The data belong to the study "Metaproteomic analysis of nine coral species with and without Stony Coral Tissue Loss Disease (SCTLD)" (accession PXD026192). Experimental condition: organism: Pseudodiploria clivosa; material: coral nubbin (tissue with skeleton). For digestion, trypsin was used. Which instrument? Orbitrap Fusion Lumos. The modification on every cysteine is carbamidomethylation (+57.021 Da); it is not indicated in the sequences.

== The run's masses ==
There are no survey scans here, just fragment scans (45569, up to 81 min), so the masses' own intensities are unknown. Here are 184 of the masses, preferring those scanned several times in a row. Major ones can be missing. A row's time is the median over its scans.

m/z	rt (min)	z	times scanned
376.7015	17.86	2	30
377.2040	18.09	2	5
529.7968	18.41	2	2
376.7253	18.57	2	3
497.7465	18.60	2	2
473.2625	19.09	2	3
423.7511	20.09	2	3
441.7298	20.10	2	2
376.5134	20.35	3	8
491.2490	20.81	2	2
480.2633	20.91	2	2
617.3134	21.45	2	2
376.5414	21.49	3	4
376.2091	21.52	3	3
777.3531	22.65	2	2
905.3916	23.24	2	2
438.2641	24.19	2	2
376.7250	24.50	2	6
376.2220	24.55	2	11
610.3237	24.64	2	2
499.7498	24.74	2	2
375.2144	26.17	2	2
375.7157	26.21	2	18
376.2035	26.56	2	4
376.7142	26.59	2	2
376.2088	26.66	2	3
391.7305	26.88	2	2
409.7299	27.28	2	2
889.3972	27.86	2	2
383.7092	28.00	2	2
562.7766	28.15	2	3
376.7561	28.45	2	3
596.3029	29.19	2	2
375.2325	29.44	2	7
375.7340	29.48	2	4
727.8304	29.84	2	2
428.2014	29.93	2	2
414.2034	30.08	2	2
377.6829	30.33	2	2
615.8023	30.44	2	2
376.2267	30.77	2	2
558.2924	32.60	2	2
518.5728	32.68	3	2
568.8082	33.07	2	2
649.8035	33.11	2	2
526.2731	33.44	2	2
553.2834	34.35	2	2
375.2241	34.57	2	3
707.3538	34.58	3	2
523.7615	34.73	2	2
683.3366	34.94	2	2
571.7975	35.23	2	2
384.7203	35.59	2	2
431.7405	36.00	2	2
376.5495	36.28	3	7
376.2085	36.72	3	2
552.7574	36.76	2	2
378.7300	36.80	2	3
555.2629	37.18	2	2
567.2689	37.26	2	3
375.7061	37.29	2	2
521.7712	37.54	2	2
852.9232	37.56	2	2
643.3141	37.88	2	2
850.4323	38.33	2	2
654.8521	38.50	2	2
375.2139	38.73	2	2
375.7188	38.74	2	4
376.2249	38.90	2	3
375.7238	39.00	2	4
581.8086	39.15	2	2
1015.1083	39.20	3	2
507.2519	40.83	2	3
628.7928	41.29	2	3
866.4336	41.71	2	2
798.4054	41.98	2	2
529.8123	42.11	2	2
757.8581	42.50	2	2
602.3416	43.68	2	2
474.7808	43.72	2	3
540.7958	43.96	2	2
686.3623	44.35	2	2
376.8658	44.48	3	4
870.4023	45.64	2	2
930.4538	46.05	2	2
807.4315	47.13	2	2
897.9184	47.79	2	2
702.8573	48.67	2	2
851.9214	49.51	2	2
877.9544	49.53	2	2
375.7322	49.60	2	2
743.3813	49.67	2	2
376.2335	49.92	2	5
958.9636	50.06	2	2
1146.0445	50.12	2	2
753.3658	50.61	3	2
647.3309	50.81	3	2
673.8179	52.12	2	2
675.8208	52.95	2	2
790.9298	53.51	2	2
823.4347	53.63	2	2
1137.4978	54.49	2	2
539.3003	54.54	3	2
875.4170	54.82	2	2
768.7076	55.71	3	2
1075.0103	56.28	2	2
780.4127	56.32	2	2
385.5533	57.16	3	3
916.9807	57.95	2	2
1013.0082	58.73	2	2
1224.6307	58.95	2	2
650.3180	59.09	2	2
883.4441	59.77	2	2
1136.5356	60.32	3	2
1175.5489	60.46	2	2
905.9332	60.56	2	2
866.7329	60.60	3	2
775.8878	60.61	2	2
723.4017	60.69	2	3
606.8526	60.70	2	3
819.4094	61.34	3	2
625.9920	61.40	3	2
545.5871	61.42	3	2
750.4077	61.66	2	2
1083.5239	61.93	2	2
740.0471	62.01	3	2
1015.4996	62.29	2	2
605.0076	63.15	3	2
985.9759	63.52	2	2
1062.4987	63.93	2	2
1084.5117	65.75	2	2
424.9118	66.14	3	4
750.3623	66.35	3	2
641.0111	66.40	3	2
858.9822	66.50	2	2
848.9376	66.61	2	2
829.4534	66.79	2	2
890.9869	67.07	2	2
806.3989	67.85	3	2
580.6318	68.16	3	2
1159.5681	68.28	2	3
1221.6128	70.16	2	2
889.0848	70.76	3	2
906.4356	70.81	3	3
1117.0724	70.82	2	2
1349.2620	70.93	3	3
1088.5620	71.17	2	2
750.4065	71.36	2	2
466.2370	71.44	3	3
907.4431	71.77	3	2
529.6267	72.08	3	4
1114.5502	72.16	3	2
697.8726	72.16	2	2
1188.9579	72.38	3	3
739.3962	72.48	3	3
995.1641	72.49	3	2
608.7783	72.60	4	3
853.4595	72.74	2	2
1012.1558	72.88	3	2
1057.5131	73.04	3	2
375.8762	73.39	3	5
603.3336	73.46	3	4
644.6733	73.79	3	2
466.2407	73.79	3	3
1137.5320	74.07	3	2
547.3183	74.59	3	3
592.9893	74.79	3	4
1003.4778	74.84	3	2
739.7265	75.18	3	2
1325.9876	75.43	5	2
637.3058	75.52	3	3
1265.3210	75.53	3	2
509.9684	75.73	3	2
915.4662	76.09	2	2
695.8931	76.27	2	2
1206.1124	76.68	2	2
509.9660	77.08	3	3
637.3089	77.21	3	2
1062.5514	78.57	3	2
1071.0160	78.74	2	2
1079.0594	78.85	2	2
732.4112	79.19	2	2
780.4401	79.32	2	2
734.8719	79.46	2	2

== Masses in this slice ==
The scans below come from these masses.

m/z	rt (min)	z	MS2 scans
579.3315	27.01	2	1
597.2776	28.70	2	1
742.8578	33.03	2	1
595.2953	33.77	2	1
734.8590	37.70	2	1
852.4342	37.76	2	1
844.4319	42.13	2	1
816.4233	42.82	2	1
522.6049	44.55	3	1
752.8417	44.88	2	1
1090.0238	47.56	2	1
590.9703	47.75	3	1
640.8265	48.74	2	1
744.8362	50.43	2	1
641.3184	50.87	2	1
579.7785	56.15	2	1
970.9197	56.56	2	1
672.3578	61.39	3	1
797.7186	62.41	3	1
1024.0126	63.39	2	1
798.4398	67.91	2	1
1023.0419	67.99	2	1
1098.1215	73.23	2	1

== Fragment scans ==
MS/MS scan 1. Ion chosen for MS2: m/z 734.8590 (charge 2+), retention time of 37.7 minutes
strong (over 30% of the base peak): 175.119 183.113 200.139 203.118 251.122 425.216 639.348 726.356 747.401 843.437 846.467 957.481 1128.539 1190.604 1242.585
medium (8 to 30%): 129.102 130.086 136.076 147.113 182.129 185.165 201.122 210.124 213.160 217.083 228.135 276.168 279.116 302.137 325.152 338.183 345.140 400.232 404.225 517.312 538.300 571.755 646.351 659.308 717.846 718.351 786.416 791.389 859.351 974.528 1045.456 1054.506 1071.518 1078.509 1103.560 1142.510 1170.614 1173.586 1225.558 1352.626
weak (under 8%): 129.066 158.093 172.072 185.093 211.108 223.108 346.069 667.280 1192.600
What each peak is: y1 +R 175.12, y2 +T 276.17, y3 +Q 404.23, y4 +I 517.31, y5 +E 646.35, y6 +T 747.40, y7 +V 846.47, y8 +Q 974.53, y9 +E 1103.56, y10 +S 1190.60, b2 +FM 279.12, y1-NH3 158.09, y10-NH3 1173.59, a2 251.12, prec-NH3(2+) 726.36, internal SEQ 345.14
Top candidate: FMSEQVTEIQTR [99%]

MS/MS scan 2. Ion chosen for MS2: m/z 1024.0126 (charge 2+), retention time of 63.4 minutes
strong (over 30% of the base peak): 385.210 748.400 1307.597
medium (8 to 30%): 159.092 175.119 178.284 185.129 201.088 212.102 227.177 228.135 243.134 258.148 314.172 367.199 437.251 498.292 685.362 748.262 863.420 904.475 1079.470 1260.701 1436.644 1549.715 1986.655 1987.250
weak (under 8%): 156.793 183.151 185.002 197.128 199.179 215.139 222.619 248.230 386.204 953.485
What each peak is: y1 +R 175.12, y3 +YV 437.25, y6 +PVN[+0.9840] 748.40, y7 +D 863.42, y11 1307.60, y12 +E 1436.64, y13 +L 1549.72, b2 +EA 201.09, b3 +I 314.17, b4 +A 385.21, b5 +L 498.29, b4-H2O 367.20, internal AI 185.13, internal PV 197.13, internal LL-CO 199.18, internal LE-CO 215.14, internal LL 227.18, internal LE 243.13
Top candidate: EAIALLEPMTN[+0.9840]DPVN[+0.9840]YVR [95%]

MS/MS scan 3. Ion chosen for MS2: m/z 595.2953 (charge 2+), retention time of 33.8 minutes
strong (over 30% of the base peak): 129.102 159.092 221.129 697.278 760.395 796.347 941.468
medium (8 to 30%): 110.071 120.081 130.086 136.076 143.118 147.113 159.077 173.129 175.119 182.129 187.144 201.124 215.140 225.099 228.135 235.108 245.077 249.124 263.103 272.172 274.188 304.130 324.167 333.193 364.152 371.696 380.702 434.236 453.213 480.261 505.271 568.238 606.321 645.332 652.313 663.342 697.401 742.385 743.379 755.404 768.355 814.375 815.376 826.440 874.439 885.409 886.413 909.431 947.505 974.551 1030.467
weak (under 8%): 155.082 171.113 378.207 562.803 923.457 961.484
What each peak is: y1 +R 175.12, y2 +P 272.17, y6 697.40, y7 +E 826.44, y8 +N[+0.9840] 941.47, b2 +TF 249.12, b3 +N[+0.9840] 364.15, y8-H2O 923.46, a2 221.13, Imm-F 120.08
Top candidate: TFN[+0.9840]ETPINPR [99%]

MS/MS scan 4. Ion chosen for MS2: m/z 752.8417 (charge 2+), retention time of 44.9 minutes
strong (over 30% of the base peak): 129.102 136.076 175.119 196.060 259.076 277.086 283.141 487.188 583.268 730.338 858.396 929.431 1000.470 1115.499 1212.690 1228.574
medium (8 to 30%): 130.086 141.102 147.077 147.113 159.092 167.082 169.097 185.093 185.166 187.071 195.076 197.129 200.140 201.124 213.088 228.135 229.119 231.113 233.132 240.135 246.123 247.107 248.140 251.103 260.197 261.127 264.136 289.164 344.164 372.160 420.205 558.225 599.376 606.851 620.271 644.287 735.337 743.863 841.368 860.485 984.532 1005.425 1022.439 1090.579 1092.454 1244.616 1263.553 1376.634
What each peak is: y1 +R 175.12, y2 +N 289.16, y3 +M 420.21, y4 +Y 583.27, y5 +F 730.34, y6 +Q 858.40, y7 +A 929.43, y8 +A 1000.47, y9 +D 1115.50, y10 +L 1228.57, b2 +EM[+15.9949] 277.09, y6-NH3 841.37, b2-CH4SO 213.09, b2-H2O 259.08, b3-H2O 372.16, b4-H2O 487.19, b5-H2O 558.23, internal DA 187.07, internal LD-CO 201.12, internal LD 229.12, internal M[+15.9949]L-CO 233.13, internal M[+15.9949]L 261.13, Imm-Y 136.08
Top candidate: EM[+15.9949]LDAAQFYMNR [90%]

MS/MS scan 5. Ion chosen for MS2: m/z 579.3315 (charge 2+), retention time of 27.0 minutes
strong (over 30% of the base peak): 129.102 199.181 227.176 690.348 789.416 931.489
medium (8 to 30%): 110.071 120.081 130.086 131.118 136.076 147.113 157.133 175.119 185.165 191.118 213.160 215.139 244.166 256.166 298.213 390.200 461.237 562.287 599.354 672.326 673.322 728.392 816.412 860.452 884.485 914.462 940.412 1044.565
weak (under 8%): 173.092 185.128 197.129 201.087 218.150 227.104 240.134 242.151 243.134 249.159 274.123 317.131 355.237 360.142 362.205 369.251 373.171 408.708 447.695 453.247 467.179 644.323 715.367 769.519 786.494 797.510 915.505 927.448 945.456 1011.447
What each peak is: no ion series assigned
Top candidate: unassigned

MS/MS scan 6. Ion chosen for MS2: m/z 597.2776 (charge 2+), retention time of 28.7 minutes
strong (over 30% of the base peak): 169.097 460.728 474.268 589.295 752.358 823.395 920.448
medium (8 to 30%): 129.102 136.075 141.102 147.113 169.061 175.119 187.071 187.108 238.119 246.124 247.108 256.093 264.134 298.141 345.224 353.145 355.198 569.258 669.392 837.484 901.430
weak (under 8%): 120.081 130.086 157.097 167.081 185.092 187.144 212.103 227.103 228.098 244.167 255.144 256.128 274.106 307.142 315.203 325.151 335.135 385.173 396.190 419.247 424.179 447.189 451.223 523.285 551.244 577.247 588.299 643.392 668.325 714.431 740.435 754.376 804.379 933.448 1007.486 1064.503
What each peak is: y1 +R 175.12, y3 +GL 345.22, y4 +E 474.27, y5 +N[+0.9840] 589.30, y6 +Y 752.36, y7 +A 823.40, y8 +P 920.45, y8(2+) 460.73, y9 +S 1007.49, y10 +G 1064.50, b2 +EG 187.07, b3 +S 274.11, b2-H2O 169.06, b3-H2O 256.09, b4-H2O 353.15, b5-H2O 424.18, internal PA-CO 141.10, internal SP-CO 157.10, internal SP-H2O 167.08, internal PA 169.10, internal SP 185.09, internal SPA-H2O 238.12, internal SPA 256.13, internal PAYN[+0.9840] 447.19, Imm-Y 136.08
Top candidate: EGSPAYN[+0.9840]EGLR [99%]

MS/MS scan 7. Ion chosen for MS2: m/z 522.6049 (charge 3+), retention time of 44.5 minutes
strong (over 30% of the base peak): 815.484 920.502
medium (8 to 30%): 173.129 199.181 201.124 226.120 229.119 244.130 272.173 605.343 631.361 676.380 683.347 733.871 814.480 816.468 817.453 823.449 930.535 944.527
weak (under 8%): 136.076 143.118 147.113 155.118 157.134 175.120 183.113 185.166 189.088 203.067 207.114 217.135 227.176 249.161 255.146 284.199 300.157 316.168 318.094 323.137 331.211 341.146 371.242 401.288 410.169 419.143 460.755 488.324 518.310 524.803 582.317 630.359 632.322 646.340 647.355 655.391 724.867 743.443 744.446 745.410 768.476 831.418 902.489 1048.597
What each peak is: no ion series assigned
Top candidate: no peptide assigned

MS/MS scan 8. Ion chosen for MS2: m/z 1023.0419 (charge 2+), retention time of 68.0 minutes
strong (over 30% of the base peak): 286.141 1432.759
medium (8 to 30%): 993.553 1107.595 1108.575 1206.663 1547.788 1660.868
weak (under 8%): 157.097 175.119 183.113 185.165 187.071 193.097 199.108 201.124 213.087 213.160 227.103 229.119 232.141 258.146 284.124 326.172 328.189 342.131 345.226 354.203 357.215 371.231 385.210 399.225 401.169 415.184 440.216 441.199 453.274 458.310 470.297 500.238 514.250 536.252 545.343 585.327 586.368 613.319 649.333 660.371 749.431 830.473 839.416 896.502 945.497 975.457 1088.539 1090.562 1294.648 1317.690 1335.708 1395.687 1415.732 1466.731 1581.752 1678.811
What each peak is: no ion series assigned
Top candidate: not identified

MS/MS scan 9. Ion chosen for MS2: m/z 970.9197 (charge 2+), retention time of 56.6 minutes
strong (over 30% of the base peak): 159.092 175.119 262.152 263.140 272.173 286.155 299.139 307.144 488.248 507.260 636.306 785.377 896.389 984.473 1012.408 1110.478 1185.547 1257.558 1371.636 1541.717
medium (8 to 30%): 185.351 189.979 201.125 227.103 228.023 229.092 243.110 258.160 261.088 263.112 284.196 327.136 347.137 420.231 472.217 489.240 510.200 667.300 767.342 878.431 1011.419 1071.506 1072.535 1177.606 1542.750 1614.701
What each peak is: y2 +CK 307.14, y3 +L 420.23, y6 +M[+15.9949]EA 767.34, y7 +E 896.39, y8 +D 1011.42, y9 +V 1110.48, y10 +F 1257.56, b2 +YY 327.14, a2 299.14, internal GGN 229.09
Top candidate: YYGGNQFVDEM[+15.9949]EALCK isolated at M+1 [95%]

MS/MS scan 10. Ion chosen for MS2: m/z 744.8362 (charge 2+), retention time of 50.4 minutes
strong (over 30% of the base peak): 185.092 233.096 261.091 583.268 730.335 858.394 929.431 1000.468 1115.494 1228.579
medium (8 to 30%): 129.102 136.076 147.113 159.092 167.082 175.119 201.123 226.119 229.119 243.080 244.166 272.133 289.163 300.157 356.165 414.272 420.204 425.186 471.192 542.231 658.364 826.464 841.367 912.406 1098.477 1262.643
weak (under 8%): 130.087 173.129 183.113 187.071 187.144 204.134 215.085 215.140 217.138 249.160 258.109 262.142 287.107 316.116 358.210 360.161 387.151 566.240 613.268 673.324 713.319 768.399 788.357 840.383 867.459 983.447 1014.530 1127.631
Compared with scan 4, the neutral mass is about 16.01 Da lighter. Shared peaks include that scan's y3, y4, y5, y6, y7, y8, y9 and y10.
What each peak is: y1 +R 175.12, y2 +N 289.16, y3 +M 420.20, y4 +Y 583.27, y5 +F 730.34, y6 +Q 858.39, y7 +A 929.43, y8 +A 1000.47, y9 +D 1115.49, y10 +L 1228.58, b2 +EM 261.09, y2-NH3 272.13, y4-NH3 566.24, y6-NH3 841.37, y7-NH3 912.41, y8-NH3 983.45, y9-NH3 1098.48, b2-H2O 243.08, b3-H2O 356.17, b4-H2O 471.19, b5-H2O 542.23, b6-H2O 613.27, a2 233.10, internal DA 187.07, internal LD-CO 201.12, internal LD 229.12, internal DAA 258.11, internal LDA 300.16, internal MLD 360.16, Imm-Y 136.08
Top candidate: EMLDAAQFYMNR [99%]

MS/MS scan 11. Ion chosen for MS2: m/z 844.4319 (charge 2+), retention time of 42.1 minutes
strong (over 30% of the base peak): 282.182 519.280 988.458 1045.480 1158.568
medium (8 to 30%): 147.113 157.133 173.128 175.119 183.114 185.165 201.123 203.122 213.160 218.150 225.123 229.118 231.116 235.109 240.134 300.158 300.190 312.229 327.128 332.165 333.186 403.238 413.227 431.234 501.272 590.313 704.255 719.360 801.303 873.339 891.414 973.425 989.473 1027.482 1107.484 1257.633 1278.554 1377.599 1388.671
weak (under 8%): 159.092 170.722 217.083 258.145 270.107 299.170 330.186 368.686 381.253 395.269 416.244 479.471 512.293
What each peak is: no ion series assigned
Top candidate: unknown

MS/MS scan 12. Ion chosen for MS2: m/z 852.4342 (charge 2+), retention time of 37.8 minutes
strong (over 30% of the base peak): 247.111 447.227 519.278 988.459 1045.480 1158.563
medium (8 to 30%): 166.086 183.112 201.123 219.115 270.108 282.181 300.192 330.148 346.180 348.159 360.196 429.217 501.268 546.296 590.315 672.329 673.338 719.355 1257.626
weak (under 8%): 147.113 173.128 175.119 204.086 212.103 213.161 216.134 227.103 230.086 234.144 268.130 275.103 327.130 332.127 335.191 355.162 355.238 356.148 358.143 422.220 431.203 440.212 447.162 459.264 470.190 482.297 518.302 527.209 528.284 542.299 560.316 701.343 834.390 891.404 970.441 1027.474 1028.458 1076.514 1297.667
What each peak is: no ion series assigned
Top candidate: no reliable match

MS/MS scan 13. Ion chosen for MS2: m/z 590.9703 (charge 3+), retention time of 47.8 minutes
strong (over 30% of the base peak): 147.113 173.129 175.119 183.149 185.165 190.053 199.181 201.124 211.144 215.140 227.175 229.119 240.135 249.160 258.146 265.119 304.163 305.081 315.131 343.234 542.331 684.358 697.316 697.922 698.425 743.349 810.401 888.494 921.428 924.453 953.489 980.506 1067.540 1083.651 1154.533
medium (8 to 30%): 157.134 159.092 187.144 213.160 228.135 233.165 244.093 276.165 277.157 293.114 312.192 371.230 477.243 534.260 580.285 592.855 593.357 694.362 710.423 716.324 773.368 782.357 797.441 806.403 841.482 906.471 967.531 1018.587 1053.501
What each peak is: y1 +R 175.12, y2 +E 304.16, y5 +FKD 694.36, y7 +TE 924.45, y8 +E 1053.50, y9 +T 1154.53, y11(2+) +NY 716.32, b2 +LL 227.18, a2 199.18
Top candidate: LLLNYTETEFKDER [99%]

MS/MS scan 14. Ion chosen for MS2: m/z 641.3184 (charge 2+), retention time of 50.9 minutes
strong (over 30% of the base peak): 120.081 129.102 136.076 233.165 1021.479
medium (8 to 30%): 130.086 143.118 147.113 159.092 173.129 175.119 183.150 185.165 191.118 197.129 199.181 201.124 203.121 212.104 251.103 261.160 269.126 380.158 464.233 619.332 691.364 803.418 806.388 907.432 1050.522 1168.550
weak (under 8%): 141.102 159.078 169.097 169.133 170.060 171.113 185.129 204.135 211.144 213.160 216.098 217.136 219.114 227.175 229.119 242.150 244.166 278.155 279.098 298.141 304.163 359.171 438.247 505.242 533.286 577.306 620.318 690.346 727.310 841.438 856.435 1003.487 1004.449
What each peak is: y1 +K 147.11, y2 +M 278.16, y3 +W 464.23, y5 +NL 691.36, y6 +N[+0.9840] 806.39, y7 +T 907.43, y8 +N 1021.48, y9 +F 1168.55, b2 +IF 261.16, y1-H2O 129.10, y1-NH3 130.09, y8-NH3 1004.45, a2 233.17, internal NT 216.10, Imm-F 120.08, Imm-W 159.09
Top candidate: IFNTN[+0.9840]NLWMK [90%]; else IFNTNN[+0.9840]LWMK [5%]
The doubt is over which residue is modified.

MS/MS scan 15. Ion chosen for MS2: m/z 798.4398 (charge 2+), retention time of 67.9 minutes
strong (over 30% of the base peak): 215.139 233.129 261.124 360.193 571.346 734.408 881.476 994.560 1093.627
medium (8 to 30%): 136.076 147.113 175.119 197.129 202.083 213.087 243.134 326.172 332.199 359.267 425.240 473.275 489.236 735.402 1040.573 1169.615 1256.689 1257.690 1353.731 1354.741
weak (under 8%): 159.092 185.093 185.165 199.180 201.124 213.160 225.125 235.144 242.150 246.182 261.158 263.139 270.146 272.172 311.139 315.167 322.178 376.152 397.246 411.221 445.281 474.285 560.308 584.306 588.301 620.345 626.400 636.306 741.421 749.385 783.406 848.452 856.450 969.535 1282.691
What each peak is: y1 +K 147.11, y2 +V 246.18, y3 +L 359.27, y4 +D 474.29, y5 +P 571.35, y6 +Y 734.41, y7 +F 881.48, y8 +I 994.56, y9 +V 1093.63, y10 +Y 1256.69, y11 +P 1353.73, b2 +EI 243.13, y10-NH3(2+) 620.35, b2-H2O 225.13, b3-H2O 322.18, b5-H2O 584.31, a2 215.14, internal PD-CO 185.09, internal VI-CO 185.17, internal PD 213.09, internal VI 213.16, internal PY-CO 233.13, internal YV-CO 235.14, internal PY 261.12, internal IF 261.16, internal YV 263.14, internal FY 311.14, internal PDL 326.17, internal PYV 360.19, internal YPD 376.15, internal PDLV 425.24, internal IPYV 473.28, internal YPDL 489.24, internal PYVIFY 783.41, Imm-Y 136.08, y10 iso1 1257.69, y11 iso1 1354.74
Top candidate: EIPYVIFYPDLVK [99%]

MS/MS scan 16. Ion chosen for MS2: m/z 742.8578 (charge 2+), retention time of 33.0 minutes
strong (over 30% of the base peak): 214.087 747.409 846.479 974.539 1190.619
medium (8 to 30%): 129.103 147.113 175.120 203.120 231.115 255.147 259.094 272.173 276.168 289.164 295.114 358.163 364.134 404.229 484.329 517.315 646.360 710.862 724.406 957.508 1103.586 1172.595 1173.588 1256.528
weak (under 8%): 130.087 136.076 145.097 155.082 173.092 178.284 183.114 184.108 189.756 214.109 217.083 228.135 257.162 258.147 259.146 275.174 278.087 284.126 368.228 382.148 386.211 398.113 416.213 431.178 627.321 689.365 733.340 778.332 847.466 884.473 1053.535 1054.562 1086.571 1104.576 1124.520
Compared with scan 1, the neutral mass is about 16.00 Da heavier. Recurring here: scan 1's y2, y3, y4, y5, y6, y7, y8 and y10. Moved by the same mass: scan 1's b2 to 295.11.
What each peak is: y1 +R 175.12, y2 +T 276.17, y3 +Q 404.23, y4 +I 517.32, y5 +E 646.36, y6 +T 747.41, y7 +V 846.48, y8 +Q 974.54, y9 +E 1103.59, y10 +S 1190.62, b2 +FM[+15.9949] 295.11, b3 +S 382.15, y2-NH3 259.15, y8-NH3 957.51, y10-H2O 1172.60, y10-NH3 1173.59, b2-CH4SO 231.12, b3-H2O 364.13, prec-CH4SO(2+) 710.86, internal SE 217.08, internal QV 228.14
Top candidate: FM[+15.9949]SEQVTEIQTR [99%]

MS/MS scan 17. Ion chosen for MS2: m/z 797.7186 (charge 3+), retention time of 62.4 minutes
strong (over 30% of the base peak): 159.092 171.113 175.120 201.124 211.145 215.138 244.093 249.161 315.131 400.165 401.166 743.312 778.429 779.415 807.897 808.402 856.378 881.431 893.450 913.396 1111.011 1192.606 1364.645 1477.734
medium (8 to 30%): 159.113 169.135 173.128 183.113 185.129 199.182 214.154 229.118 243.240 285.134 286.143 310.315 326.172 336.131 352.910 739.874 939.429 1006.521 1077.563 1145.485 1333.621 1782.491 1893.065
What each peak is: y11 1192.61, y13 +GD 1364.65, y14 +I 1477.73, y15(2+) +H 807.90, y16(2+) +F 881.43, b2 +GI 171.11, b3 +D 286.14, b4 +D 401.17, b8 913.40, y15(2+) iso1 808.40
Top candidate: GIDDLDFHIGDEAIDKPGYATK isolated at M+1 [90%]

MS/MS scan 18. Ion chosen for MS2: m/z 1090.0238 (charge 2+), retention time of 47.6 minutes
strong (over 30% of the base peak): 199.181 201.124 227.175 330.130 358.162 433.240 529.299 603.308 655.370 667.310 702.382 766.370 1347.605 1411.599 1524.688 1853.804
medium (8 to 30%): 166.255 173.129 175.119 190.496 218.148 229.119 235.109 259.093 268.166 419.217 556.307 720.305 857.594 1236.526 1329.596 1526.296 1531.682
What each peak is: y2 +AK 218.15, y4 +SQ 433.24, y6 +SM[+15.9949] 667.31, y7 +V 766.37, y13 1411.60, y14 +I 1524.69, y17 +EEA 1853.80, b2 +LL 227.18, b6 655.37, y2-NH3 201.12, y6-CH4SO 603.31, y7-CH4SO 702.38, y13-CH4SO 1347.61, a2 199.18, internal VE 229.12, internal EE 259.09, internal EEA 330.13, internal VEE 358.16
Top candidate: LLVEEAIN[+0.9840]DDNSVVSM[+15.9949]SQAK [50%]; else LLVEEAINDDN[+0.9840]SVVSM[+15.9949]SQAK [35%]; else anything else [15%]
The doubt is over which residue is modified.

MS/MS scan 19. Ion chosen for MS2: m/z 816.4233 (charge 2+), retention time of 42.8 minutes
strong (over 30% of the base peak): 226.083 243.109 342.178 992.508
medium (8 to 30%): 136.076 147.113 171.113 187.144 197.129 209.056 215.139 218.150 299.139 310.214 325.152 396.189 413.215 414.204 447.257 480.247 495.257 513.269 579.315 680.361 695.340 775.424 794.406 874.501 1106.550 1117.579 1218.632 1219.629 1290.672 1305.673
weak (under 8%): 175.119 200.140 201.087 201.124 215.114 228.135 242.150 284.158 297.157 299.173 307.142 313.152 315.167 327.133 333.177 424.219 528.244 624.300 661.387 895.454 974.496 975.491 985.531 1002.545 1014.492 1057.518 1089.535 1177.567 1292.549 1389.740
What each peak is: no ion series assigned
Top candidate: not identified

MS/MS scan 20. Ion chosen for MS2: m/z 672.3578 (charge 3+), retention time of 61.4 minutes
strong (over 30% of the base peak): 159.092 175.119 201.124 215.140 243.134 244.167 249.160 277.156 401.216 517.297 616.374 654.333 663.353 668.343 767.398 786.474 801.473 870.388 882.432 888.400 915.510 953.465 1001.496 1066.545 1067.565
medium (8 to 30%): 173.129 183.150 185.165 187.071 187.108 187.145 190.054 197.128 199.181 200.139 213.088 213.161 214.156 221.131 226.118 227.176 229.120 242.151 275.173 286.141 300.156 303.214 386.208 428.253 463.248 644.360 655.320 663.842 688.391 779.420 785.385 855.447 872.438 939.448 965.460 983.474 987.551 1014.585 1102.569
What each peak is: y2 +QK 275.17, y4 +LE 517.30, y5 +V 616.37, y7 +GL 786.47, y8 +E 915.51, y9 +V 1014.59, b5 428.25, b9 888.40, b10 +L 1001.50, y3-H2O 386.21, b9-H2O 870.39, b10-H2O 983.47, a3 200.14, internal VEG 286.14, internal EGL 300.16
Top candidate: LGGTVDDTELVEGLVLEQK [90%]

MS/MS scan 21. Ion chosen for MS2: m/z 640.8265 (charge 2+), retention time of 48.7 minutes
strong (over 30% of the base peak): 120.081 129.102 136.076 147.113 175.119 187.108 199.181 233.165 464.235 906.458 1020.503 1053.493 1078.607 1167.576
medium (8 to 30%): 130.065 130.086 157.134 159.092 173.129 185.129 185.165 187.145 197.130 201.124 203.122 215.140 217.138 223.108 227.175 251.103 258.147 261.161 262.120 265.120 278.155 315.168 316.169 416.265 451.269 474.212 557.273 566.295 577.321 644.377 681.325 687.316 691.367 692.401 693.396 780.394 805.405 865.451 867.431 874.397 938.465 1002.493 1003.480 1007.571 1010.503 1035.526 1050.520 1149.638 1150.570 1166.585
Against scan 14, the neutral mass is about 0.98 Da lighter. Shared peaks include scan 14's b2, y1, y2, y3 and y5. Moved by the same mass: that scan's y6 to 805.41, y7 to 906.46, y8 to 1020.50, y9 to 1167.58.
What each peak is: y1 +K 147.11, y2 +M 278.16, y3 +W 464.24, y4 +L 577.32, y5 +N 691.37, y6 +N 805.41, y7 +T 906.46, y8 +N 1020.50, y9 +F 1167.58, b2 +IF 261.16, y1-H2O 129.10, y1-NH3 130.09, y8-H2O 1002.49, y8-NH3 1003.48, b6-NH3 687.32, a2 233.17, Imm-F 120.08, Imm-W 159.09
Top candidate: IFNTNNLWMK [99%]

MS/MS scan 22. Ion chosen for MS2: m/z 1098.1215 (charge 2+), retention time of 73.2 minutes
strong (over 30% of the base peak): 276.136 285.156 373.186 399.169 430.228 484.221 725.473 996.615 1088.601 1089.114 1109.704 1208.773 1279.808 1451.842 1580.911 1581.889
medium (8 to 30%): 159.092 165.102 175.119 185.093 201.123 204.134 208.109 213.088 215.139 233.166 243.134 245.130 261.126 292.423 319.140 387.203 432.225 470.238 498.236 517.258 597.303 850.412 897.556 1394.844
What each peak is: y1 +R 175.12, y6 725.47, y8 +AT 897.56, y9 +V 996.62, y10 +I 1109.70, y11 +V 1208.77, y12 +A 1279.81, y13 +D 1394.84, y14 +G 1451.84, y15 +E 1580.91, b3 +QPF 373.19, b2-H2O 208.11, b4-H2O 484.22, b5-H2O 597.30, prec-H2O(2+) 1089.11, internal EI-CO 215.14, internal EI 243.13, internal PF 245.13
Top candidate: QPFEIEGDAVIVATPINILR [90%]

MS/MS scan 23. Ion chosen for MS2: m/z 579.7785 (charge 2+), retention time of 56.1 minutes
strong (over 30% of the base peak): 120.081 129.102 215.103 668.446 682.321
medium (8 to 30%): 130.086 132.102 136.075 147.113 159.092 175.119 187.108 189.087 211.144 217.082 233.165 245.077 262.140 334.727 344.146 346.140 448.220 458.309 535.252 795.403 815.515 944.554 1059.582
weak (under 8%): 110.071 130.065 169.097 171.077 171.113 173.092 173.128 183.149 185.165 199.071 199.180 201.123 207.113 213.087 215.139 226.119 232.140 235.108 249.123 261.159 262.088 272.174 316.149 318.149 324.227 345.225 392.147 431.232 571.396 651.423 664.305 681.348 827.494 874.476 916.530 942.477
What each peak is: y1 +K 147.11, y2 +N[+0.9840] 262.14, y3 +W 448.22, y4 +S 535.25, y5 +F 682.32, y6 +I 795.40, y7 +F 942.48, b2 +ES 217.08, y1-H2O 129.10, y1-NH3 130.09, y5-H2O 664.31, b2-H2O 199.07, b3-H2O 346.14, a2 189.09, Imm-F 120.08, Imm-W 159.09
Top candidate: ESFIFSWN[+0.9840]K [99%]

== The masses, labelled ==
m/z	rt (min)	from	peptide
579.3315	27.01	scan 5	unassigned
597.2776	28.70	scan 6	EGSPAYN[+0.9840]EGLR
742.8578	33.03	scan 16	FM[+15.9949]SEQVTEIQTR
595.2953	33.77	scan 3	TFN[+0.9840]ETPINPR
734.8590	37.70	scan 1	FMSEQVTEIQTR
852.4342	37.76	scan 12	unassigned
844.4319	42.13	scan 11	unassigned
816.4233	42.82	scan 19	unassigned
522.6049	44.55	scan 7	unassigned
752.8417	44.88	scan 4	EM[+15.9949]LDAAQFYMNR
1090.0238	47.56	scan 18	LLVEEAIN[+0.9840]DDNSVVSM[+15.9949]SQAK (site uncertain)
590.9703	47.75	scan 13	LLLNYTETEFKDER
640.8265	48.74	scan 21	IFNTNNLWMK
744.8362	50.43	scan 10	EMLDAAQFYMNR
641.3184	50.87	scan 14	IFNTN[+0.9840]NLWMK (site uncertain)
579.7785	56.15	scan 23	ESFIFSWN[+0.9840]K
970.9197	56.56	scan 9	YYGGNQFVDEM[+15.9949]EALCK isolated at M+1
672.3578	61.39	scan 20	LGGTVDDTELVEGLVLEQK
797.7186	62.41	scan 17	GIDDLDFHIGDEAIDKPGYATK isolated at M+1
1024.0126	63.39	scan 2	EAIALLEPMTN[+0.9840]DPVN[+0.9840]YVR
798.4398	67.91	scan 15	EIPYVIFYPDLVK
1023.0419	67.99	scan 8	unassigned
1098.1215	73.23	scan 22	QPFEIEGDAVIVATPINILR